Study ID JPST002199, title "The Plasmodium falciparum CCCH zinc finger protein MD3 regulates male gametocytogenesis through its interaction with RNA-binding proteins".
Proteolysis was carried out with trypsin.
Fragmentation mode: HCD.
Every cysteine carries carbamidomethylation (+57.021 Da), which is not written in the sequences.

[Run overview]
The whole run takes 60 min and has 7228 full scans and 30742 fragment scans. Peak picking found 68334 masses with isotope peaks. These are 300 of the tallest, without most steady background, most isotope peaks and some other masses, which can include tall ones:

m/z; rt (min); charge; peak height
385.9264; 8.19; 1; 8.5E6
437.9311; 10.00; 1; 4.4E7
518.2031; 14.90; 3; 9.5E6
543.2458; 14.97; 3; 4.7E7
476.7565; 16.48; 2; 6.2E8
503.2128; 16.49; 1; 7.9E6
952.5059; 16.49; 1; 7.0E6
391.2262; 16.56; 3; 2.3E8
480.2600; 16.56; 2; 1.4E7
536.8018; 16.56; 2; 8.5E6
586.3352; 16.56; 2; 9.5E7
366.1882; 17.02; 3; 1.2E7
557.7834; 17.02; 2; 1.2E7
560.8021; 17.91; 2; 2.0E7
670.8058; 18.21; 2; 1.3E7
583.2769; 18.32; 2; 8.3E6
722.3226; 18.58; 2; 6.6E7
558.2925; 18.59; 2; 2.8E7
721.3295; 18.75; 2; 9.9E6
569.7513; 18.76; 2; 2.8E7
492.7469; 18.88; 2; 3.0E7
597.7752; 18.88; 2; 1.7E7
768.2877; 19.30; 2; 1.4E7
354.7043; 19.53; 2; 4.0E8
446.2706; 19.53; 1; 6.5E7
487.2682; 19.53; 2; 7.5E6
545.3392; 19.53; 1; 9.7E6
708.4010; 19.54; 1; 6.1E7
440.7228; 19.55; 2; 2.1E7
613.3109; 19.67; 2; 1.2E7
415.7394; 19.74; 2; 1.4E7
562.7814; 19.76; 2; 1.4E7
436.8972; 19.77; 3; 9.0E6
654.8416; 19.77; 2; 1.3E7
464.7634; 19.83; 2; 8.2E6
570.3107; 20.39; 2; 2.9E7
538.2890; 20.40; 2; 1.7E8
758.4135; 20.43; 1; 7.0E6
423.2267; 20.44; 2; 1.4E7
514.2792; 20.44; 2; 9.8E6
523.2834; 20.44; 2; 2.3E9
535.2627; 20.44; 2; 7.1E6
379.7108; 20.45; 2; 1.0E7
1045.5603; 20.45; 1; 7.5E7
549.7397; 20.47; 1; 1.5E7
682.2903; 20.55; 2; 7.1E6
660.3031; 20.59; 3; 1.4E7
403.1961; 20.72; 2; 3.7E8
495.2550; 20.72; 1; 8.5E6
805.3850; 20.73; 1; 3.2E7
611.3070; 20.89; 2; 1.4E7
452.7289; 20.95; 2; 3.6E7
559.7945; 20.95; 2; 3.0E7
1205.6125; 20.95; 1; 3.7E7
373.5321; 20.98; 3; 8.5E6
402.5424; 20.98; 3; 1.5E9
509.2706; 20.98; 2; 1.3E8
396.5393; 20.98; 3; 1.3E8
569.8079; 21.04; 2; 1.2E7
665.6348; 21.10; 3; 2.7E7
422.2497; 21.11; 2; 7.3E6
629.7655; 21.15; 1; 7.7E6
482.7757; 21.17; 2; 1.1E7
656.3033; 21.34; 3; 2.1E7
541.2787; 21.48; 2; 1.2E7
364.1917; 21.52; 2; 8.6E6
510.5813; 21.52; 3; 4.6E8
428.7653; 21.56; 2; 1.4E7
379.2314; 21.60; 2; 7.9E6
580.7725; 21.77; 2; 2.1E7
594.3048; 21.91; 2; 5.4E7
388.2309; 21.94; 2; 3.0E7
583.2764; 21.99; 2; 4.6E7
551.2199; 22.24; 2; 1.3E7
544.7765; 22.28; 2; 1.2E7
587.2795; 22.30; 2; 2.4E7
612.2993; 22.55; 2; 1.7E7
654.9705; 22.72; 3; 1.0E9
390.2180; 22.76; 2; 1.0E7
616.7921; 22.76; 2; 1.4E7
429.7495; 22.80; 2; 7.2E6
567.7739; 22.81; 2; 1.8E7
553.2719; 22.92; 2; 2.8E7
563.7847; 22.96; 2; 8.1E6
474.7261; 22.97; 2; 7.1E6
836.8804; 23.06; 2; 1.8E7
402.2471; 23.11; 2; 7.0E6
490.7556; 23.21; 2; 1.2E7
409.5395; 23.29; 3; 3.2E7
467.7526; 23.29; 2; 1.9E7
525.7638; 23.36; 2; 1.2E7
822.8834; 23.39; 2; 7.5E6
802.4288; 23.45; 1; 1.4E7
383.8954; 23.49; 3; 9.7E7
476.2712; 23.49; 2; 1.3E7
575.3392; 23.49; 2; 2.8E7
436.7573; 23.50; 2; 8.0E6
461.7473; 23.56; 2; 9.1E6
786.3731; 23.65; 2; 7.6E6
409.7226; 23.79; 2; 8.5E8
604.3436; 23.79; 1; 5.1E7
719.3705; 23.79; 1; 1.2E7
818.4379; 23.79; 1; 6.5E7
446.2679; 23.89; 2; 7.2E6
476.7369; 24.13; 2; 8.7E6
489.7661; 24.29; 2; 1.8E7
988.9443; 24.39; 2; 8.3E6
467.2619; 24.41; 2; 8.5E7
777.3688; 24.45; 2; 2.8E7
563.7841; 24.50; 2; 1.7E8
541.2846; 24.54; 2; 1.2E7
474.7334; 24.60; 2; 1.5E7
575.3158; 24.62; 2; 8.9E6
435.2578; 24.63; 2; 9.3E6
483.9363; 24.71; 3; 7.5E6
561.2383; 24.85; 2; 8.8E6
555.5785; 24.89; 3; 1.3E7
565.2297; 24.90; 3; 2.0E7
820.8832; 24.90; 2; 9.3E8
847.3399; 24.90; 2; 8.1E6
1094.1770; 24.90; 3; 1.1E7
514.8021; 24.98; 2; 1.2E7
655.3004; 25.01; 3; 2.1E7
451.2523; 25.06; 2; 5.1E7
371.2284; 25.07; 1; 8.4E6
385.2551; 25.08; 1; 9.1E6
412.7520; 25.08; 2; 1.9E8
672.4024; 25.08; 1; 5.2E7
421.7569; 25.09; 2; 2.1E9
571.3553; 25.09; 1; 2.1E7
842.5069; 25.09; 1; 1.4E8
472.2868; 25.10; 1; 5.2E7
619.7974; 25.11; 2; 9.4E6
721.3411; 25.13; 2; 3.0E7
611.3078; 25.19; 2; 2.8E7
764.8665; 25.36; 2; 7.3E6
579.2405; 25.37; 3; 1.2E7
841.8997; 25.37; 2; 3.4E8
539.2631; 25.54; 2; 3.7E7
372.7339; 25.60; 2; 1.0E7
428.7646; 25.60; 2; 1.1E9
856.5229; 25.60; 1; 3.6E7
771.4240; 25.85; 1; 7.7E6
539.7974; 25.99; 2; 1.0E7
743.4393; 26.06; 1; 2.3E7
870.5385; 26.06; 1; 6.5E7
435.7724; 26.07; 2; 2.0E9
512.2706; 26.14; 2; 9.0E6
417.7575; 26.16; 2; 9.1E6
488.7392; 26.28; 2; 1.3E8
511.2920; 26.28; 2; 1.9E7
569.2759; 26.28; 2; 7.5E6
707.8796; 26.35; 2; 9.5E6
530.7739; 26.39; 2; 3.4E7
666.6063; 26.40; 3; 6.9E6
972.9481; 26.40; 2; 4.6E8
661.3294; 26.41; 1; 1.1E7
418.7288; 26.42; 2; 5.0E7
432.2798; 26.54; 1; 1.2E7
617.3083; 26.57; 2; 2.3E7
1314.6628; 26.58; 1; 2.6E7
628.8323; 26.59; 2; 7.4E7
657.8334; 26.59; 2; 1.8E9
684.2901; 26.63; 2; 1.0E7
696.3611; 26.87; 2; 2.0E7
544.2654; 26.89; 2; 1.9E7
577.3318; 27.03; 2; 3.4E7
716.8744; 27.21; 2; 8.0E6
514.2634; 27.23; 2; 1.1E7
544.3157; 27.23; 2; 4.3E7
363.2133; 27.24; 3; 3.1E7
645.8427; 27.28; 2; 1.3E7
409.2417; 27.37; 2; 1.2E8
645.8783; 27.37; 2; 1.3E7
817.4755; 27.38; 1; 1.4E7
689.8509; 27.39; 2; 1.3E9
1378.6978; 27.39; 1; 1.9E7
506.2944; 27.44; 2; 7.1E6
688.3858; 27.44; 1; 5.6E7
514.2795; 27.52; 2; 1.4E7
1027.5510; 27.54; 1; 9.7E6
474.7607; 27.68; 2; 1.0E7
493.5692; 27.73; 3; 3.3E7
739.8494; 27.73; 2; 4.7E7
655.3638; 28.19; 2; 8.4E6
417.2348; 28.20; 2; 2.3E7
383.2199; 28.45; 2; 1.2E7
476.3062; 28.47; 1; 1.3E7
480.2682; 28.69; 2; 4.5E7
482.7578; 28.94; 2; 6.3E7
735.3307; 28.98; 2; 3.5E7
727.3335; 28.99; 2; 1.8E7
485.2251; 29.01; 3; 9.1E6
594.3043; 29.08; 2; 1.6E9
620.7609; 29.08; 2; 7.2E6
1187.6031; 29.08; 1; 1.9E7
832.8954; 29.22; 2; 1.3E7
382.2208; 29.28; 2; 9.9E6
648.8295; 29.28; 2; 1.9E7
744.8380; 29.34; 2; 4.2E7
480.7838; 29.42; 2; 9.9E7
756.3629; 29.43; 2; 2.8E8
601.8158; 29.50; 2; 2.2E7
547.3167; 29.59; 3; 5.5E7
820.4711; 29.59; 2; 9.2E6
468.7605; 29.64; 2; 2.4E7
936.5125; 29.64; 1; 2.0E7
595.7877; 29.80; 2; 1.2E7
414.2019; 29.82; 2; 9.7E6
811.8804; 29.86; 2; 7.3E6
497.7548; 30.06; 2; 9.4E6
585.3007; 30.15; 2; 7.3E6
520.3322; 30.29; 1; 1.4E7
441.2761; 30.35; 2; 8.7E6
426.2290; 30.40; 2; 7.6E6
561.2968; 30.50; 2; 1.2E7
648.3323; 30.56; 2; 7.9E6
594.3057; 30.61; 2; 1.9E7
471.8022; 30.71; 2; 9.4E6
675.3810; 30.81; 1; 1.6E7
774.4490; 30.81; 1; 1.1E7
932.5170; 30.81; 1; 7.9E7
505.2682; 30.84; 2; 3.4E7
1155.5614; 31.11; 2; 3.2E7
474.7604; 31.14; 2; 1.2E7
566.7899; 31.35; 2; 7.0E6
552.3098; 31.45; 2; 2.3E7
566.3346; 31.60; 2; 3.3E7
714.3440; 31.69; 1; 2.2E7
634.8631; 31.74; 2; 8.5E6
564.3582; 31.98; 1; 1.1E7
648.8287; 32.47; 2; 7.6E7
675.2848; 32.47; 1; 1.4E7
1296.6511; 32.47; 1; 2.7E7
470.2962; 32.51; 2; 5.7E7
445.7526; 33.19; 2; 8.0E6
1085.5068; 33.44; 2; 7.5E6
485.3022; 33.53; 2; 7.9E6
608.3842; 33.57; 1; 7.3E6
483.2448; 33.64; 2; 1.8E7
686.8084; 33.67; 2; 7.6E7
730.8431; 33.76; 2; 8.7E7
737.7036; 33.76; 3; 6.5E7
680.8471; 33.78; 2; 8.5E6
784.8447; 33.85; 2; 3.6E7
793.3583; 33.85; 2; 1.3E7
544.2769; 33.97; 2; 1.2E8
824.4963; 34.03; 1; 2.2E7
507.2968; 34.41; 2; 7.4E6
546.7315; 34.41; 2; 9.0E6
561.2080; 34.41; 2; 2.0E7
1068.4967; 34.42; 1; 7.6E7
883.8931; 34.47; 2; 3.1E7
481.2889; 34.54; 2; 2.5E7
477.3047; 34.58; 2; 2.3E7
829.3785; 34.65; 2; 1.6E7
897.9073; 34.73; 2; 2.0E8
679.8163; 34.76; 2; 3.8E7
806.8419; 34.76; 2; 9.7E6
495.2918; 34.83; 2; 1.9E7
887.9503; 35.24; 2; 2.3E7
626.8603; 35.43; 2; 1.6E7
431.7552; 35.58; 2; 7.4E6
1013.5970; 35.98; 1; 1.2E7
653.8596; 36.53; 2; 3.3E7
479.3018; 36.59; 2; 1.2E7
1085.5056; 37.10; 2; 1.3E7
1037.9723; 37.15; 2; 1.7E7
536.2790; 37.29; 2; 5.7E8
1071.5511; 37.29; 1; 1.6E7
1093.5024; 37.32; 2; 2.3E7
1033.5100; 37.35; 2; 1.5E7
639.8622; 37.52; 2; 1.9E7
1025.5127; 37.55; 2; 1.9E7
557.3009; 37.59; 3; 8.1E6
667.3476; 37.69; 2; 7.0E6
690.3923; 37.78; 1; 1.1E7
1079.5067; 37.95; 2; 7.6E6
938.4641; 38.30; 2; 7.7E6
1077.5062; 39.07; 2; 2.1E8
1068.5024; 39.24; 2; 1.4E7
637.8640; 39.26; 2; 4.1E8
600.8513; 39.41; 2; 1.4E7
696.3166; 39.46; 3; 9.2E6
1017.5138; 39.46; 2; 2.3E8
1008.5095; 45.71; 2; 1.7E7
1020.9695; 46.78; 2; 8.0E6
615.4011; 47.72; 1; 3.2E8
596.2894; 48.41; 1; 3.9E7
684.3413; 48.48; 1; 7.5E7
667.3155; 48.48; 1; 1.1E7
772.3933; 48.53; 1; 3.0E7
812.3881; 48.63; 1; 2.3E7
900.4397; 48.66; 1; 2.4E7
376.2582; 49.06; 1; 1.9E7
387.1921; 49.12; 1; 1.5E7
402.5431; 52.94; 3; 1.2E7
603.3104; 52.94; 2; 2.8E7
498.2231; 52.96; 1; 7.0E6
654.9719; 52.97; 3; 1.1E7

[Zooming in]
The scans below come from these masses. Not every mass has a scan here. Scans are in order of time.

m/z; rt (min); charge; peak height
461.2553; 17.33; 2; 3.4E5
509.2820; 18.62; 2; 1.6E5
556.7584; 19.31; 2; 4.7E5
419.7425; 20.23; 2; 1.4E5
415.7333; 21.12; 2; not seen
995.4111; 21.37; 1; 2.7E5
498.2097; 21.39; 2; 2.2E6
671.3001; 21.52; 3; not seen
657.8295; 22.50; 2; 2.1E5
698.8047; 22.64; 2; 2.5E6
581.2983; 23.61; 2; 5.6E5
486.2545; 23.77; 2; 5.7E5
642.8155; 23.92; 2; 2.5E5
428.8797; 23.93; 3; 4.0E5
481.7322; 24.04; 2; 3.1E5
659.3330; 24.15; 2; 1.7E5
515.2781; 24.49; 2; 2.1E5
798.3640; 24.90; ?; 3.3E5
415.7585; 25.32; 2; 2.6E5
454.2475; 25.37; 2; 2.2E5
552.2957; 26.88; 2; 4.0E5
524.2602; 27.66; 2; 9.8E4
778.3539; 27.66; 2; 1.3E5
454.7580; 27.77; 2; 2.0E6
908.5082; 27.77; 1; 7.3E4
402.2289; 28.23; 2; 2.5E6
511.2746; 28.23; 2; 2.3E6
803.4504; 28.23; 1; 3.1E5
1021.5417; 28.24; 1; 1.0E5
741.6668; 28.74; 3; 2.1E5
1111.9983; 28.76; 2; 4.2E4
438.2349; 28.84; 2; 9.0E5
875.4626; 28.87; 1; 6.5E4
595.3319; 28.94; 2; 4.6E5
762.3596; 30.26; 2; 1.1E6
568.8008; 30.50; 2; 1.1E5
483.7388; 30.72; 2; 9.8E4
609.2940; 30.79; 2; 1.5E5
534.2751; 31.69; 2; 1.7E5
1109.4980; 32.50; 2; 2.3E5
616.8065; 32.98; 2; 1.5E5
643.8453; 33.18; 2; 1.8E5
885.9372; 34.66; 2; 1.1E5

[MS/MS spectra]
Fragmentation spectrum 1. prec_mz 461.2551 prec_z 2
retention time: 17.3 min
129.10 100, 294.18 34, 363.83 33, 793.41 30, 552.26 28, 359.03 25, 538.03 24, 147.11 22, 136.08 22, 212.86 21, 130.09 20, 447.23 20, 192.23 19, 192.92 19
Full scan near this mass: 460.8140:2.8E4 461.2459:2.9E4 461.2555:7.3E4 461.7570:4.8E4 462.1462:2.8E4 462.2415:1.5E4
Peaks accounted for:
| m/z | ion |
|---|---|
| 129.10 | y1-H2O |
| 130.09 | y1-NH3 |
| 147.11 | y1 |
| 294.18 | y2 |
| 552.26 | y4 |
| 793.41 | y6 |
Sequences that fit:
#1 KLQEEFK 0.98

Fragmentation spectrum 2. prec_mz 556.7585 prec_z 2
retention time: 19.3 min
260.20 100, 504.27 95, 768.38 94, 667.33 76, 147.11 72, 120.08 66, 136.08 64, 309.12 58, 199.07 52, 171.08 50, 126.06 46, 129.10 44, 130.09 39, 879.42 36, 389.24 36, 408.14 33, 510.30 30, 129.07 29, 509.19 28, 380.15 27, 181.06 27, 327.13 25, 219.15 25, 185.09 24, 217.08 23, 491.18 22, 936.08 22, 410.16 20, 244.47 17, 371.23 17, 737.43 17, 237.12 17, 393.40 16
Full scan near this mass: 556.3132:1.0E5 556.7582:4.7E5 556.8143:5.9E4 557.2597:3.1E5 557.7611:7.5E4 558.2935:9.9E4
Peaks accounted for:
| m/z | ion |
|---|---|
| 129.10 | y1-H2O |
| 130.09 | y1-NH3 |
| 136.08 | Imm-Y |
| 147.11 | y1 |
| 199.07 | b2-H2O |
| 217.08 | b2 |
| 260.20 | y2 |
| 327.13 | b3-H2O |
| 371.23 | y3-H2O |
| 380.15 | int TYD |
| 389.24 | y3 |
| 408.14 | int YDE |
| 504.27 | y4 |
| 509.19 | int TYDE |
| 667.33 | y5 |
| 768.38 | y6 |
Sequences that fit:
#1 ESQTYDELK 0.99

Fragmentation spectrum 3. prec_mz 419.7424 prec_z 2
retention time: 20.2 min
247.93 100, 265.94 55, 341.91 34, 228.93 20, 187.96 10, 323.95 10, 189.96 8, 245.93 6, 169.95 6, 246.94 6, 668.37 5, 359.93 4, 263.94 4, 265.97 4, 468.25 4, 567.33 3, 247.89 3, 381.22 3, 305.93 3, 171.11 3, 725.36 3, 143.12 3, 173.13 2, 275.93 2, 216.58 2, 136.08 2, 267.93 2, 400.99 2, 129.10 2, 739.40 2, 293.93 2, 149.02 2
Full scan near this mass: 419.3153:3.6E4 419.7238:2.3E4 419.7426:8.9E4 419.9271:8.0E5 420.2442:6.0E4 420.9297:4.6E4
Peaks accounted for:
| m/z | ion |
|---|---|
| 129.10 | y1-H2O |
| 143.12 | a2 |
| 171.11 | b2 |
| 381.22 | y3 |
| 468.25 | y4 |
| 668.37 | y6 |
Sequences that fit:
#1 GILSSHPK 0.45

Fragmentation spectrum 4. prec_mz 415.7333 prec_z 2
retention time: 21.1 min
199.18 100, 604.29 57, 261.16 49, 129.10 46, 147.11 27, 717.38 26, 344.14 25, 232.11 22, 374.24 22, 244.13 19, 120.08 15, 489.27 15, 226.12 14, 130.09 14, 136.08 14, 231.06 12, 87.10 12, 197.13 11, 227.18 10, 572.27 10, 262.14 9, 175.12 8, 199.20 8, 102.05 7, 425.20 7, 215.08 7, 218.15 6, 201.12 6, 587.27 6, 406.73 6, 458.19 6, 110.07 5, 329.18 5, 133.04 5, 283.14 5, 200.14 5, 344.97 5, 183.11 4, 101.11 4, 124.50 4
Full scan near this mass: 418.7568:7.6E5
Peaks accounted for:
| m/z | ion |
|---|---|
| 101.11 | Imm-K |
| 129.10 | y1-H2O |
| 130.09 | y1-NH3 |
| 147.11 | y1 |
| 199.18 | a2 |
| 227.18 | b2 |
| 231.06 | int DD |
| 244.13 | y2-NH3 |
| 261.16 | y2 |
| 344.14 | int IDD |
| 374.24 | y3 |
| 406.73 | prec-H2O(2+) |
| 458.19 | int DDIN |
| 489.27 | y4 |
| 587.27 | y5-NH3 |
| 604.29 | y5 |
| 717.38 | y6 |
Sequences that fit:
#1 LIDDINK 0.98

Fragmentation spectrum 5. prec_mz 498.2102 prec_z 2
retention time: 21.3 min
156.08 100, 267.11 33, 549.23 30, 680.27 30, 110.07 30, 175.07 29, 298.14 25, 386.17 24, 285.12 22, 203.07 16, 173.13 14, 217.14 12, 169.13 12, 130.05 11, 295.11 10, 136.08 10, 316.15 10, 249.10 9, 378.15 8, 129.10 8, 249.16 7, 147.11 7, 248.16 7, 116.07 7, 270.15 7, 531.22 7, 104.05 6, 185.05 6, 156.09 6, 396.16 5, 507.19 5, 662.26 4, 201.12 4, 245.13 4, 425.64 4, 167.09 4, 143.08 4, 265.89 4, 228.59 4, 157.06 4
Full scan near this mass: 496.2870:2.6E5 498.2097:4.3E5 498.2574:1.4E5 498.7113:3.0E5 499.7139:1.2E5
Peaks accounted for:
| m/z | ion |
|---|---|
| 104.05 | Imm-M |
| 110.07 | Imm-H |
| 136.08 | Imm-Y |
| 156.08 | y1 |
| 173.13 | int SI-CO |
| 175.07 | a2 |
| 185.05 | b2-H2O |
| 201.12 | int SI |
| 203.07 | b2 |
| 217.14 | int IM-CO |
| 245.13 | int IM |
| 267.11 | y2-H2O |
| 285.12 | y2 |
| 295.11 | int MY |
| 298.14 | b3-H2O |
| 316.15 | b3 |
| 378.15 | int MYT-H2O |
| 386.17 | y3 |
| 396.16 | int MYT |
| 531.22 | y4-H2O |
| 549.23 | y4 |
| 662.26 | y5-H2O |
| 680.27 | y5 |
Sequences that fit:
#1 DSIMYTEH 0.99

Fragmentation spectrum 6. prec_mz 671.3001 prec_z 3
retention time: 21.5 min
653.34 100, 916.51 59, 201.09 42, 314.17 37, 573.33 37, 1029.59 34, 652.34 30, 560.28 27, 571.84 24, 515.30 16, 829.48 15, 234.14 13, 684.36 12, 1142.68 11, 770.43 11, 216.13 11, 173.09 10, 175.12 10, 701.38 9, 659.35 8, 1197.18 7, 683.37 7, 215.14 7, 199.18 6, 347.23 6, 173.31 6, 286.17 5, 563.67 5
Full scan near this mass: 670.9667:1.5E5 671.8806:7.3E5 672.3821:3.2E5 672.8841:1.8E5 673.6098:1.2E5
Peaks accounted for: -
Sequences that fit: not identified
Some peaks fit a peptide that may have been co-isolated: AEIISKQPELSK, charge 2, m/z 671.88; its peaks: b2 201.09, y2 234.14, b3 314.17, y3 347.23, y5 573.33, y6 701.38, y7 829.48, y8 916.51, y10 1142.68

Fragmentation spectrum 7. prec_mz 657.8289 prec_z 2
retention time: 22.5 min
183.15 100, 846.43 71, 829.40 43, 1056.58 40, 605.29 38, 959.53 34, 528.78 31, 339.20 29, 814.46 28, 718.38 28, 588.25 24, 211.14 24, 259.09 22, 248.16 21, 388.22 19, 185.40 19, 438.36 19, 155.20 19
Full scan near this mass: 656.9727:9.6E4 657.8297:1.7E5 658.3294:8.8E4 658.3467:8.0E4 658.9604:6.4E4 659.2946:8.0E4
Peaks accounted for:
| m/z | ion |
|---|---|
| 183.15 | int PI-CO |
| 211.14 | int PI |
| 248.16 | y2 |
| 259.09 | b2 |
| 339.20 | int PIQ |
| 528.78 | y9(2+) |
| 588.25 | y5-NH3 |
| 605.29 | y5 |
| 718.38 | y6 |
| 829.40 | y7-NH3 |
| 846.43 | y7 |
| 959.53 | y8 |
| 1056.58 | y9 |
Sequences that fit:
#1 EEPIQINENTK 0.99

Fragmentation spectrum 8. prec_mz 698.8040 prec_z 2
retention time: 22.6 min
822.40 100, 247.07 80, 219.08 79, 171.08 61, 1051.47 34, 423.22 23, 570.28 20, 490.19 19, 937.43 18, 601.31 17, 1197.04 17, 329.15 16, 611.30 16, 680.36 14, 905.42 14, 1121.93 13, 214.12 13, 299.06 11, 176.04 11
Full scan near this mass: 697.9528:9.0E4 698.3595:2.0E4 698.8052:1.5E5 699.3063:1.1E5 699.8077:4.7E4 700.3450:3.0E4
Peaks accounted for:
| m/z | ion |
|---|---|
| 214.12 | int VN |
| 219.08 | a2 |
| 247.07 | b2 |
| 329.15 | int VND |
| 490.19 | int DPNY |
| 611.30 | y5 |
| 822.40 | y7 |
| 937.43 | y8 |
| 1051.47 | y9 |
Sequences that fit:
#1 DMVNDPNYDSVK 0.90

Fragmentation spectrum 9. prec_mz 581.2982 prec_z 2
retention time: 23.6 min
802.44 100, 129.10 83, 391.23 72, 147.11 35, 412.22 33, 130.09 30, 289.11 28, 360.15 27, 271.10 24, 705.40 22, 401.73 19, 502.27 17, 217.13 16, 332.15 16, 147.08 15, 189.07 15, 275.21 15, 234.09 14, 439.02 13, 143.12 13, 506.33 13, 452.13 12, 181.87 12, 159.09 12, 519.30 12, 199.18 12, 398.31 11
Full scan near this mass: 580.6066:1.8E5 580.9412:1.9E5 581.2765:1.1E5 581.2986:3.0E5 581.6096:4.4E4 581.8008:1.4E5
Peaks accounted for:
| m/z | ion |
|---|---|
| 129.10 | y1-H2O |
| 130.09 | y1-NH3 |
| 147.08 | a2 |
| 147.11 | y1 |
| 271.10 | b3-H2O |
| 289.11 | b3 |
| 332.15 | a4 |
| 360.15 | b4 |
| 391.23 | y3 |
| 401.73 | y7(2+) |
| 412.22 | int PSVQ |
| 502.27 | y4-NH3 |
| 519.30 | y4 |
| 705.40 | y6 |
| 802.44 | y7 |
Sequences that fit:
#1 SSNAPSVQPFK 0.99

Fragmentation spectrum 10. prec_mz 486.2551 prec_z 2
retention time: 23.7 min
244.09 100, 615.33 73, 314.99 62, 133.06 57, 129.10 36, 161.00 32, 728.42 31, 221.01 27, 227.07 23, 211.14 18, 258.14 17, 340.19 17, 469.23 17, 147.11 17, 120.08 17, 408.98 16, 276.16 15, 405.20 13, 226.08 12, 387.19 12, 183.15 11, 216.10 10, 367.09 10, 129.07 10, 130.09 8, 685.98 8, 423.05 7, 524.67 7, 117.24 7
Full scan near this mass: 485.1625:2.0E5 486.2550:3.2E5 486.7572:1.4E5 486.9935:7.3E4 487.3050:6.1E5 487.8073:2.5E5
Peaks accounted for:
| m/z | ion |
|---|---|
| 129.10 | y1-H2O |
| 130.09 | y1-NH3 |
| 147.11 | y1 |
| 183.15 | int LP-CO |
| 211.14 | int LP |
| 216.10 | a2 |
| 226.08 | b2-H2O |
| 227.07 | b2-NH3 |
| 244.09 | b2 |
| 258.14 | y2-H2O |
| 276.16 | y2 |
| 340.19 | int PLE |
| 387.19 | y3-H2O |
| 405.20 | y3 |
| 469.23 | int PLEE |
| 615.33 | y5 |
| 728.42 | y6 |
Sequences that fit:
#1 DQLPLEEK 0.99

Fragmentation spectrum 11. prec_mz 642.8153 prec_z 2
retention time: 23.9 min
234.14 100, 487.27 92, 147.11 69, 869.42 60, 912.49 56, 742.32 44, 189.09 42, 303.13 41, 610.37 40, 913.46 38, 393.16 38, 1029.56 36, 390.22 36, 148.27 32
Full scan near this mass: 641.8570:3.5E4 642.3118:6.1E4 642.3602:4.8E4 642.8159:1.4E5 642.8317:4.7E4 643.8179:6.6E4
Peaks accounted for:
| m/z | ion |
|---|---|
| 147.11 | y1 |
| 189.09 | b2 |
| 234.14 | y2 |
| 303.13 | b3 |
| 393.16 | int NMF |
| 487.27 | int IKNM |
| 869.42 | y7 |
Sequences that fit:
#1 TSNIKNMFDSK 0.99

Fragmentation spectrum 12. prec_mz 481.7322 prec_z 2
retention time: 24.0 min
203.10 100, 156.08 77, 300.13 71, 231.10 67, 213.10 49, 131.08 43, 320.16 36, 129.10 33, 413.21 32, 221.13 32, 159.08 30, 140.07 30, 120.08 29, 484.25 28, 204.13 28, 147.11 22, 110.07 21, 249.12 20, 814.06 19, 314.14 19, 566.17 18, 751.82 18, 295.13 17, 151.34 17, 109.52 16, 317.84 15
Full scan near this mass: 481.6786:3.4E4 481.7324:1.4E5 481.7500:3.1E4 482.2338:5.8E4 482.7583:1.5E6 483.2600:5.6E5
Peaks accounted for:
| m/z | ion |
|---|---|
| 110.07 | Imm-H |
| 120.08 | Imm-F |
| 156.08 | y1 |
| 203.10 | a2 |
| 213.10 | y2 |
| 221.13 | int TF-CO |
| 231.10 | b2 |
| 249.12 | int TF |
| 300.13 | y3 |
| 320.16 | int TFA |
| 413.21 | y4 |
| 484.25 | y5 |
Sequences that fit:
#1 TETFAISGH 0.99

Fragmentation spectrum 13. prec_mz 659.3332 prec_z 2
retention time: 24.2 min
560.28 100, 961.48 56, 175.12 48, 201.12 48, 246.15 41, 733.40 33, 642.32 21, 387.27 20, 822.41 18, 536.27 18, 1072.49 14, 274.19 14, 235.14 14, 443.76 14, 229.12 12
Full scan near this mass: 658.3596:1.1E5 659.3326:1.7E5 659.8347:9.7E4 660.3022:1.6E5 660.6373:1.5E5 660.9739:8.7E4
Peaks accounted for:
| m/z | ion |
|---|---|
| 175.12 | y1 |
| 201.12 | a2 |
| 229.12 | b2 |
| 274.19 | y2 |
| 387.27 | y3 |
| 536.27 | y9-H2O(2+) |
| 733.40 | y6 |
| 961.48 | y8 |
Sequences that fit:
#1 DLQNNSCVIVR 0.50
#2 DLQNNSCVLVR 0.50
The sequence fits with Ile and with Leu.

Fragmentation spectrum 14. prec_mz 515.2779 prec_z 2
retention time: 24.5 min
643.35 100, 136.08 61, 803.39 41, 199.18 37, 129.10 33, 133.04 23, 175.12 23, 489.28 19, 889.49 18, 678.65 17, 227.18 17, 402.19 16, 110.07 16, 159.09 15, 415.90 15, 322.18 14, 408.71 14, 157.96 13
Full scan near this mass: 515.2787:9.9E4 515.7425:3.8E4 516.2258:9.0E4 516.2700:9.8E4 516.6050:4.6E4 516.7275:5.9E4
Peaks accounted for:
| m/z | ion |
|---|---|
| 133.04 | Imm-C(cam) |
| 175.12 | y1 |
| 199.18 | a2 |
| 227.18 | b2 |
| 322.18 | y7(2+) |
| 402.19 | y8(2+) |
| 489.28 | y5 |
| 643.35 | y7 |
| 803.39 | y8 |
Sequences that fit:
#1 ILCPGSGLGR 0.90

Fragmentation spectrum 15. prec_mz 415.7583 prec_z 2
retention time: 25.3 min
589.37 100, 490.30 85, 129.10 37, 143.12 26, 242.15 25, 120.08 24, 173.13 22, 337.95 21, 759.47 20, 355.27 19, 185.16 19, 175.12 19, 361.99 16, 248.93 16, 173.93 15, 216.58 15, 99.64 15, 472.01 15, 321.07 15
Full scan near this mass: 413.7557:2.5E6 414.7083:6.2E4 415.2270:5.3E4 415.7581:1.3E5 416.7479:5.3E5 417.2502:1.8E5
Peaks accounted for:
| m/z | ion |
|---|---|
| 175.12 | y1 |
| 242.15 | b3 |
| 490.30 | y4 |
| 589.37 | y5 |
| 759.47 | y7 |
Sequences that fit:
#1 AGIVTTLR 0.99

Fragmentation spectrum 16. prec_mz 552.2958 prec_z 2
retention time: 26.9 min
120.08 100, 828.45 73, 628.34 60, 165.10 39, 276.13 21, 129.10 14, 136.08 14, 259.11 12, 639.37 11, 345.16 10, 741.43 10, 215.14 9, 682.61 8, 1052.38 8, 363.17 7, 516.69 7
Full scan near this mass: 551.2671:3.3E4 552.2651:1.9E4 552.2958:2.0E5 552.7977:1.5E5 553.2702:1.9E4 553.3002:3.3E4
Peaks accounted for:
| m/z | ion |
|---|---|
| 120.08 | Imm-F |
| 259.11 | b2-NH3 |
| 276.13 | b2 |
| 345.16 | b3-H2O |
| 363.17 | b3 |
| 628.34 | y5 |
| 741.43 | y6 |
| 828.45 | y7 |
Sequences that fit:
#1 FQSLPENIR 0.90

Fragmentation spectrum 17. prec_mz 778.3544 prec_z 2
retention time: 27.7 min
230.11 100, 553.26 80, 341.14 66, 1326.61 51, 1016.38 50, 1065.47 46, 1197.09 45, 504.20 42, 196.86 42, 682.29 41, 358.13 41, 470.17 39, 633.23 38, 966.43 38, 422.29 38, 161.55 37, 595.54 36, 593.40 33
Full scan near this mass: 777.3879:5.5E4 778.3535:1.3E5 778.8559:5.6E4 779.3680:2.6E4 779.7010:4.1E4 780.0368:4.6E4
Peaks accounted for:
| m/z | ion |
|---|---|
| 230.11 | b2 |
| 966.43 | y8 |
| 1065.47 | y9 |
| 1326.61 | y11 |
Sequences that fit:
#1 TQFNVW(+31.99)DTAGQEK 0.35

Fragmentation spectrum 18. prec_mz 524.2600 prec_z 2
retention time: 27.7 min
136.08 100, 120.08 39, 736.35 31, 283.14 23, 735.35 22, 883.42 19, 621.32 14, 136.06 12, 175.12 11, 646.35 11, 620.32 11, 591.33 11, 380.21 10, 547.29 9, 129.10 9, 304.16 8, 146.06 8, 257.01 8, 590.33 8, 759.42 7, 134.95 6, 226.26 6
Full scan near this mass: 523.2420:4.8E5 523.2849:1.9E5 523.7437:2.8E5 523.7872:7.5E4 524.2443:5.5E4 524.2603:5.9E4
Peaks accounted for:
| m/z | ion |
|---|---|
| 146.06 | a1 |
| 175.12 | y1 |
| 304.16 | y2 |
| 380.21 | y6(2+) |
| 547.29 | y4 |
| 646.35 | y5 |
| 759.42 | y6 |
Sequences that fit:
#1 (+42.01)-MDIVKDER 0.99

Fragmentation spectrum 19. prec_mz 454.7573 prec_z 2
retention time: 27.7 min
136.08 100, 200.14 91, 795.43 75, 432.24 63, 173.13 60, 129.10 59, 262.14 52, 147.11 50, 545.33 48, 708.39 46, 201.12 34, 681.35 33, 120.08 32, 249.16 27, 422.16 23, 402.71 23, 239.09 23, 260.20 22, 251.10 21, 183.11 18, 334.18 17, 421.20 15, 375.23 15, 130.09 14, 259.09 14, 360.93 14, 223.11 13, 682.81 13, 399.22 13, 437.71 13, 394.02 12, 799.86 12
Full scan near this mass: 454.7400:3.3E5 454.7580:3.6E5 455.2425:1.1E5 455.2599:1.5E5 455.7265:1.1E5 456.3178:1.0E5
Peaks accounted for:
| m/z | ion |
|---|---|
| 129.10 | y1-H2O |
| 130.09 | y1-NH3 |
| 136.08 | Imm-Y |
| 147.11 | y1 |
| 173.13 | a2 |
| 183.11 | b2-H2O |
| 201.12 | b2 |
| 223.11 | int SY-CO |
| 251.10 | int SY |
| 262.14 | y2 |
| 334.18 | int YIG |
| 375.23 | y3 |
| 432.24 | y4 |
| 545.33 | y5 |
| 708.39 | y6 |
| 795.43 | y7 |
Sequences that fit:
#1 ISYIGLDK 0.99

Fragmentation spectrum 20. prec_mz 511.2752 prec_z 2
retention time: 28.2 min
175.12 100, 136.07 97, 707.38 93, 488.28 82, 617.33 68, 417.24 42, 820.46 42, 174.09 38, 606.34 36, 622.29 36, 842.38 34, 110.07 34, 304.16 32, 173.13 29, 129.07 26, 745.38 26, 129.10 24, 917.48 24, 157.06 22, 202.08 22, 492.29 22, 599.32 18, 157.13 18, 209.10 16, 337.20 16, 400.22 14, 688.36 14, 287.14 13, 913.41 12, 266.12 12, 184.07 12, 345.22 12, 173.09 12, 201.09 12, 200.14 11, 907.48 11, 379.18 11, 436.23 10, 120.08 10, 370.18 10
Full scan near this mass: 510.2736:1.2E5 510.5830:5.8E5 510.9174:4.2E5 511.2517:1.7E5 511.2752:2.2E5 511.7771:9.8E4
Peaks accounted for:
| m/z | ion |
|---|---|
| 120.08 | Imm-F |
| 174.09 | a2 |
| 175.12 | y1 |
| 184.07 | b2-H2O |
| 202.08 | b2 |
| 345.22 | y3 |
| 492.29 | y4 |
| 606.34 | y5 |
| 707.38 | y6 |
| 820.46 | y7 |
| 907.48 | y8 |
Sequences that fit:
#1 NSLTNFAVR 0.99

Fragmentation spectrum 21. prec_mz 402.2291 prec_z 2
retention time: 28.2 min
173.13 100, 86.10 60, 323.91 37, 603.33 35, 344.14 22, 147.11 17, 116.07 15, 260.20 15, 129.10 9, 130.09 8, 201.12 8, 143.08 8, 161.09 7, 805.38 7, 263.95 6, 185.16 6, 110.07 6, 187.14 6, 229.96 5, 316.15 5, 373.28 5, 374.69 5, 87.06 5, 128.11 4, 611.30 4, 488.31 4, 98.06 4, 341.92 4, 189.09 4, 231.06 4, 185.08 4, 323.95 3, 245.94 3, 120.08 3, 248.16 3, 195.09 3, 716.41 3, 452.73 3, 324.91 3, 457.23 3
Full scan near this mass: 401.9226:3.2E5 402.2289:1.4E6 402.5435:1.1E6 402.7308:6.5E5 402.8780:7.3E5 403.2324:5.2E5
Peaks accounted for:
| m/z | ion |
|---|---|
| 86.10 | Imm-L/I |
| 129.10 | y1-H2O |
| 130.09 | y1-NH3 |
| 147.11 | y1 |
| 173.13 | a2 |
| 201.12 | b2 |
| 231.06 | int DD |
| 260.20 | y2 |
| 316.15 | b3 |
| 344.14 | int IDD |
| 373.28 | y3 |
| 457.23 | int IDDI |
| 488.31 | y4 |
| 603.33 | y5 |
| 716.41 | y6 |
Sequences that fit:
#1 SIDDIIK 0.98

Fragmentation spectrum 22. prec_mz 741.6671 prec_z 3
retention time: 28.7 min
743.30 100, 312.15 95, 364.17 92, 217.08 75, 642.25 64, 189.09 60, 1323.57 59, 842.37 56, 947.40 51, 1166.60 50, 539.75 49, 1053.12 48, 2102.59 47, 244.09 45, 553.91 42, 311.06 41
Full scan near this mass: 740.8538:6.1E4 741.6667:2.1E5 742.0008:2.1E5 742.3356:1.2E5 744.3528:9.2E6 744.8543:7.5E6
Peaks accounted for:
| m/z | ion |
|---|---|
| 189.09 | a2 |
| 217.08 | b2 |
| 244.09 | int EN |
| 312.15 | b3-H2O |
| 364.17 | y3 |
| 539.75 | y9(2+) |
| 642.25 | y5 |
| 743.30 | y6 |
| 842.37 | y7 |
Sequences that fit:
#1 DTLENSLQDEHVVTYDGCK 0.90

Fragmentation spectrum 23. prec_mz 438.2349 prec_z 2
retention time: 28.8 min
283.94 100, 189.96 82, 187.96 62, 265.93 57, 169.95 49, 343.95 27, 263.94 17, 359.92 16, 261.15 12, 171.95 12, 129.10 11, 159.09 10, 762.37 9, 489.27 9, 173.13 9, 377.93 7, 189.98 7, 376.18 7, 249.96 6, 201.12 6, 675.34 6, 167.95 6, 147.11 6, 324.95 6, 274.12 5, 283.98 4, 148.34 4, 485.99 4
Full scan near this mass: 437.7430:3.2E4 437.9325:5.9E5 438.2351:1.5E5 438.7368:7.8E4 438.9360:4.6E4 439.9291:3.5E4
Peaks accounted for:
| m/z | ion |
|---|---|
| 129.10 | y1-H2O |
| 147.11 | y1 |
| 159.09 | Imm-W |
| 173.13 | a2 |
| 201.12 | b2 |
| 261.15 | y2 |
| 376.18 | y3 |
| 489.27 | y4 |
| 675.34 | y5 |
| 762.37 | y6 |
Sequences that fit:
#1 LSWLDNK 0.90

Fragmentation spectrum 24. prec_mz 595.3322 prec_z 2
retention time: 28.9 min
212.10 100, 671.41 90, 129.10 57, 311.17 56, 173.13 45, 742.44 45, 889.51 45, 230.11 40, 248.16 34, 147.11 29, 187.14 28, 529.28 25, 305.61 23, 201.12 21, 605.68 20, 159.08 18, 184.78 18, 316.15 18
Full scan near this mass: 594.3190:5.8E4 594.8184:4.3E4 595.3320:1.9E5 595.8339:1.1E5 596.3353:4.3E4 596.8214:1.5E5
Peaks accounted for:
| m/z | ion |
|---|---|
| 129.10 | y1-H2O |
| 147.11 | y1 |
| 159.08 | b2 |
| 212.10 | b3-H2O |
| 230.11 | b3 |
| 248.16 | y2 |
| 311.17 | int APAA |
| 671.41 | y7 |
| 742.44 | y8 |
| 889.51 | y9 |
Sequences that fit:
#1 ASAAFAPAAAITK 0.99

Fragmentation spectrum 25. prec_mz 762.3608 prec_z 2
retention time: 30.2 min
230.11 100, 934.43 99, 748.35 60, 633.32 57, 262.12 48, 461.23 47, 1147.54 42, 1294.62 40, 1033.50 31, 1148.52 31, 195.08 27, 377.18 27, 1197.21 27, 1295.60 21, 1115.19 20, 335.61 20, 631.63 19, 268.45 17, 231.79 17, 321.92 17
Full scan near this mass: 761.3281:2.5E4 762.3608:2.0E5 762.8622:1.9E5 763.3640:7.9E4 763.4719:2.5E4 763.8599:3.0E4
Peaks accounted for:
| m/z | ion |
|---|---|
| 230.11 | b2 |
| 262.12 | int FN |
| 377.18 | b3 |
| 461.23 | y4 |
| 633.32 | y6 |
| 748.35 | y7 |
| 934.43 | y8 |
| 1033.50 | y9 |
| 1147.54 | y10 |
| 1294.62 | y11 |
Sequences that fit:
#1 TQFNVWDTAGQEK 0.99

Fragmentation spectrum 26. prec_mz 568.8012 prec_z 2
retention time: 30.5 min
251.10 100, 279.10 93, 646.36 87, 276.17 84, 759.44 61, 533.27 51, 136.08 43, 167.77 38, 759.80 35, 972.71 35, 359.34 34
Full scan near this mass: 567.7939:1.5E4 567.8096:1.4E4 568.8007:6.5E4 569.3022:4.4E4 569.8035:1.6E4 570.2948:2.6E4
Peaks accounted for:
| m/z | ion |
|---|---|
| 136.08 | Imm-Y |
| 251.10 | a2 |
| 276.17 | y2 |
| 279.10 | b2 |
| 533.27 | y5 |
| 646.36 | y6 |
| 759.44 | y7 |
Sequences that fit:
#1 DYVILAADTR 0.99

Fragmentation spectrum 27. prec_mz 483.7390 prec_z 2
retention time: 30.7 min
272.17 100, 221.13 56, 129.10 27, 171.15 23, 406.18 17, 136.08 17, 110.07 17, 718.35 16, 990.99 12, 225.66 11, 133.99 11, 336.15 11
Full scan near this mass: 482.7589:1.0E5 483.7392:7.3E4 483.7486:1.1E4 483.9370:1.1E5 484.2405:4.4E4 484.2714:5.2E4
Peaks accounted for:
| m/z | ion |
|---|---|
| 221.13 | a2 |
| 272.17 | y2 |
| 336.15 | b3 |
| 718.35 | y6 |
Sequences that fit:
#1 TFSIMDPR 0.90

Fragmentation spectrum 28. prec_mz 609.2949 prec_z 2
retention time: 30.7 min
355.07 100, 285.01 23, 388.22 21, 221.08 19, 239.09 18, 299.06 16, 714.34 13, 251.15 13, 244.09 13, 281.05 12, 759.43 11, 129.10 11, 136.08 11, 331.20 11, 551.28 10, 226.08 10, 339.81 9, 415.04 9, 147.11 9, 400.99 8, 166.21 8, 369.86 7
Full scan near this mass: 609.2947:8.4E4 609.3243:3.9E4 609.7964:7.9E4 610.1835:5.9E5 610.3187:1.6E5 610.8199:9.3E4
Peaks accounted for:
| m/z | ion |
|---|---|
| 129.10 | y1-H2O |
| 136.08 | Imm-Y |
| 147.11 | y1 |
| 226.08 | b2-H2O |
| 244.09 | b2 |
| 331.20 | y3 |
| 388.22 | y4 |
| 551.28 | y5 |
| 714.34 | y6 |
Sequences that fit:
#1 ENLFYYGPSK 0.99

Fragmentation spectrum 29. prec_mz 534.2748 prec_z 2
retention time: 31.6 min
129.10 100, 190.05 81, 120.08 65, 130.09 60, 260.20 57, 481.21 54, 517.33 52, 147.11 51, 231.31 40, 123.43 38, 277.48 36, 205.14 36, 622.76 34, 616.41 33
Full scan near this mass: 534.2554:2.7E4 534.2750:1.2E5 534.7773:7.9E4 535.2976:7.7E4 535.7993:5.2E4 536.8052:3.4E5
Peaks accounted for:
| m/z | ion |
|---|---|
| 120.08 | Imm-F |
| 129.10 | y1-H2O |
| 130.09 | y1-NH3 |
| 147.11 | y1 |
| 190.05 | b1 |
| 260.20 | y2 |
Sequences that fit:
#1 (+42.01)-M(+15.99)DFVKELK 0.99

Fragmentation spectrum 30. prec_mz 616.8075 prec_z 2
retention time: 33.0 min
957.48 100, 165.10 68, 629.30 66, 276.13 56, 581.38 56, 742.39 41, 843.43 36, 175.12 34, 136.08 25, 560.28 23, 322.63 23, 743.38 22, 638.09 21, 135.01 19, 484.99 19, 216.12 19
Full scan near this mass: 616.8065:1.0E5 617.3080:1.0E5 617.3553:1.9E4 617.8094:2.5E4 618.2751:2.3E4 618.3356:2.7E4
Peaks accounted for:
| m/z | ion |
|---|---|
| 136.08 | Imm-Y |
| 175.12 | y1 |
| 276.13 | b2 |
| 629.30 | y5 |
| 742.39 | y6 |
| 843.43 | y7 |
| 957.48 | y8 |
Sequences that fit:
#1 FQNTLGSYFR 0.99

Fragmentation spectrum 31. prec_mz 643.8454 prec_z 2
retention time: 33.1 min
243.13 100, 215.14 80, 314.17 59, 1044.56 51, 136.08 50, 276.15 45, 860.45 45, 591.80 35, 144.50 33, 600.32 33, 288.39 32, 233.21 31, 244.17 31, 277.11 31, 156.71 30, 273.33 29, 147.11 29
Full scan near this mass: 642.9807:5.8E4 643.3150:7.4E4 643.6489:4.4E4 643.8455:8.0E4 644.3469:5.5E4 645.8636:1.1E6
Peaks accounted for:
| m/z | ion |
|---|---|
| 147.11 | y1 |
| 215.14 | a2 |
| 243.13 | b2 |
| 276.15 | y2 |
| 314.17 | b3 |
| 600.32 | y5-NH3 |
| 860.45 | y7 |
| 1044.56 | y9 |
Sequences that fit:
#1 IEAIENVLEEK 0.99

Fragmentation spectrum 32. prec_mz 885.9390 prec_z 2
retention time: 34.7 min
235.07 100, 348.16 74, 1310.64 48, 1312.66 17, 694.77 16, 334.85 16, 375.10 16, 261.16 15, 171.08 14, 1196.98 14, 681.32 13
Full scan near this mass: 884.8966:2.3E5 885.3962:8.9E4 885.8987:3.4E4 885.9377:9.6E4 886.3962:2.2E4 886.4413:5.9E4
Peaks accounted for:
| m/z | ion |
|---|---|
| 171.08 | b2-CH4SO |
| 235.07 | b2 |
| 261.16 | y2 |
| 348.16 | b3 |
| 681.32 | y5 |
| 1310.64 | y11 |
Sequences that fit:
#1 SM(+15.99)IIPFNATVEQYNK 0.90

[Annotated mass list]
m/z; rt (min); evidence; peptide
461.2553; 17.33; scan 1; KLQEEFK
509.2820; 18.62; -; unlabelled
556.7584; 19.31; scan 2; ESQTYDELK
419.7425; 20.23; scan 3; GILSSHPK (only a guess)
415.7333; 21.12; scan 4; LIDDINK
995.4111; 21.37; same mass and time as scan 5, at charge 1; DSIMYTEH
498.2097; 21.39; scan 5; DSIMYTEH
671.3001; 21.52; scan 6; unlabelled
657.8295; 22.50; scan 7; EEPIQINENTK
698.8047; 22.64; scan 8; DMVNDPNYDSVK
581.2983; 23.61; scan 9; SSNAPSVQPFK
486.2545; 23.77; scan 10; DQLPLEEK
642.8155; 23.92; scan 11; TSNIKNMFDSK
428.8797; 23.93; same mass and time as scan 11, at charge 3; TSNIKNMFDSK
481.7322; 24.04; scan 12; TETFAISGH
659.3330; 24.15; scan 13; DLQNNSCVIVR (I or L uncertain)
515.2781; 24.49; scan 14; ILCPGSGLGR
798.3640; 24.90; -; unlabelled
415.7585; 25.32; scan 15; AGIVTTLR
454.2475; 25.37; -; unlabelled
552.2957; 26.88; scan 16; FQSLPENIR
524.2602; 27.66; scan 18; (+42.01)-MDIVKDER
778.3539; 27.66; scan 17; TQFNVW(+31.99)DTAGQEK (only a guess)
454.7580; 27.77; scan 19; ISYIGLDK
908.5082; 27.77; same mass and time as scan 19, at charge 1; ISYIGLDK
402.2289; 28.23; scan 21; SIDDIIK
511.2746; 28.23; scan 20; NSLTNFAVR
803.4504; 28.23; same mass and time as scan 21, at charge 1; SIDDIIK
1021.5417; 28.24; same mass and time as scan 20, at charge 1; NSLTNFAVR
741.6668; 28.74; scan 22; DTLENSLQDEHVVTYDGCK
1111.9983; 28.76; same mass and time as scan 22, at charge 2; DTLENSLQDEHVVTYDGCK
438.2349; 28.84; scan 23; LSWLDNK
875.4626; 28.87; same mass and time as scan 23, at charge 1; LSWLDNK
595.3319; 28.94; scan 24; ASAAFAPAAAITK
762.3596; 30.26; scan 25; TQFNVWDTAGQEK
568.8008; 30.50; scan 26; DYVILAADTR
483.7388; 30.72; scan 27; TFSIMDPR
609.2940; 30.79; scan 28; ENLFYYGPSK
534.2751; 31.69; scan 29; (+42.01)-M(+15.99)DFVKELK
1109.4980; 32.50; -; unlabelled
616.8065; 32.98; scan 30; FQNTLGSYFR
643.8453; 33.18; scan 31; IEAIENVLEEK
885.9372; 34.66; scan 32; SM(+15.99)IIPFNATVEQYNK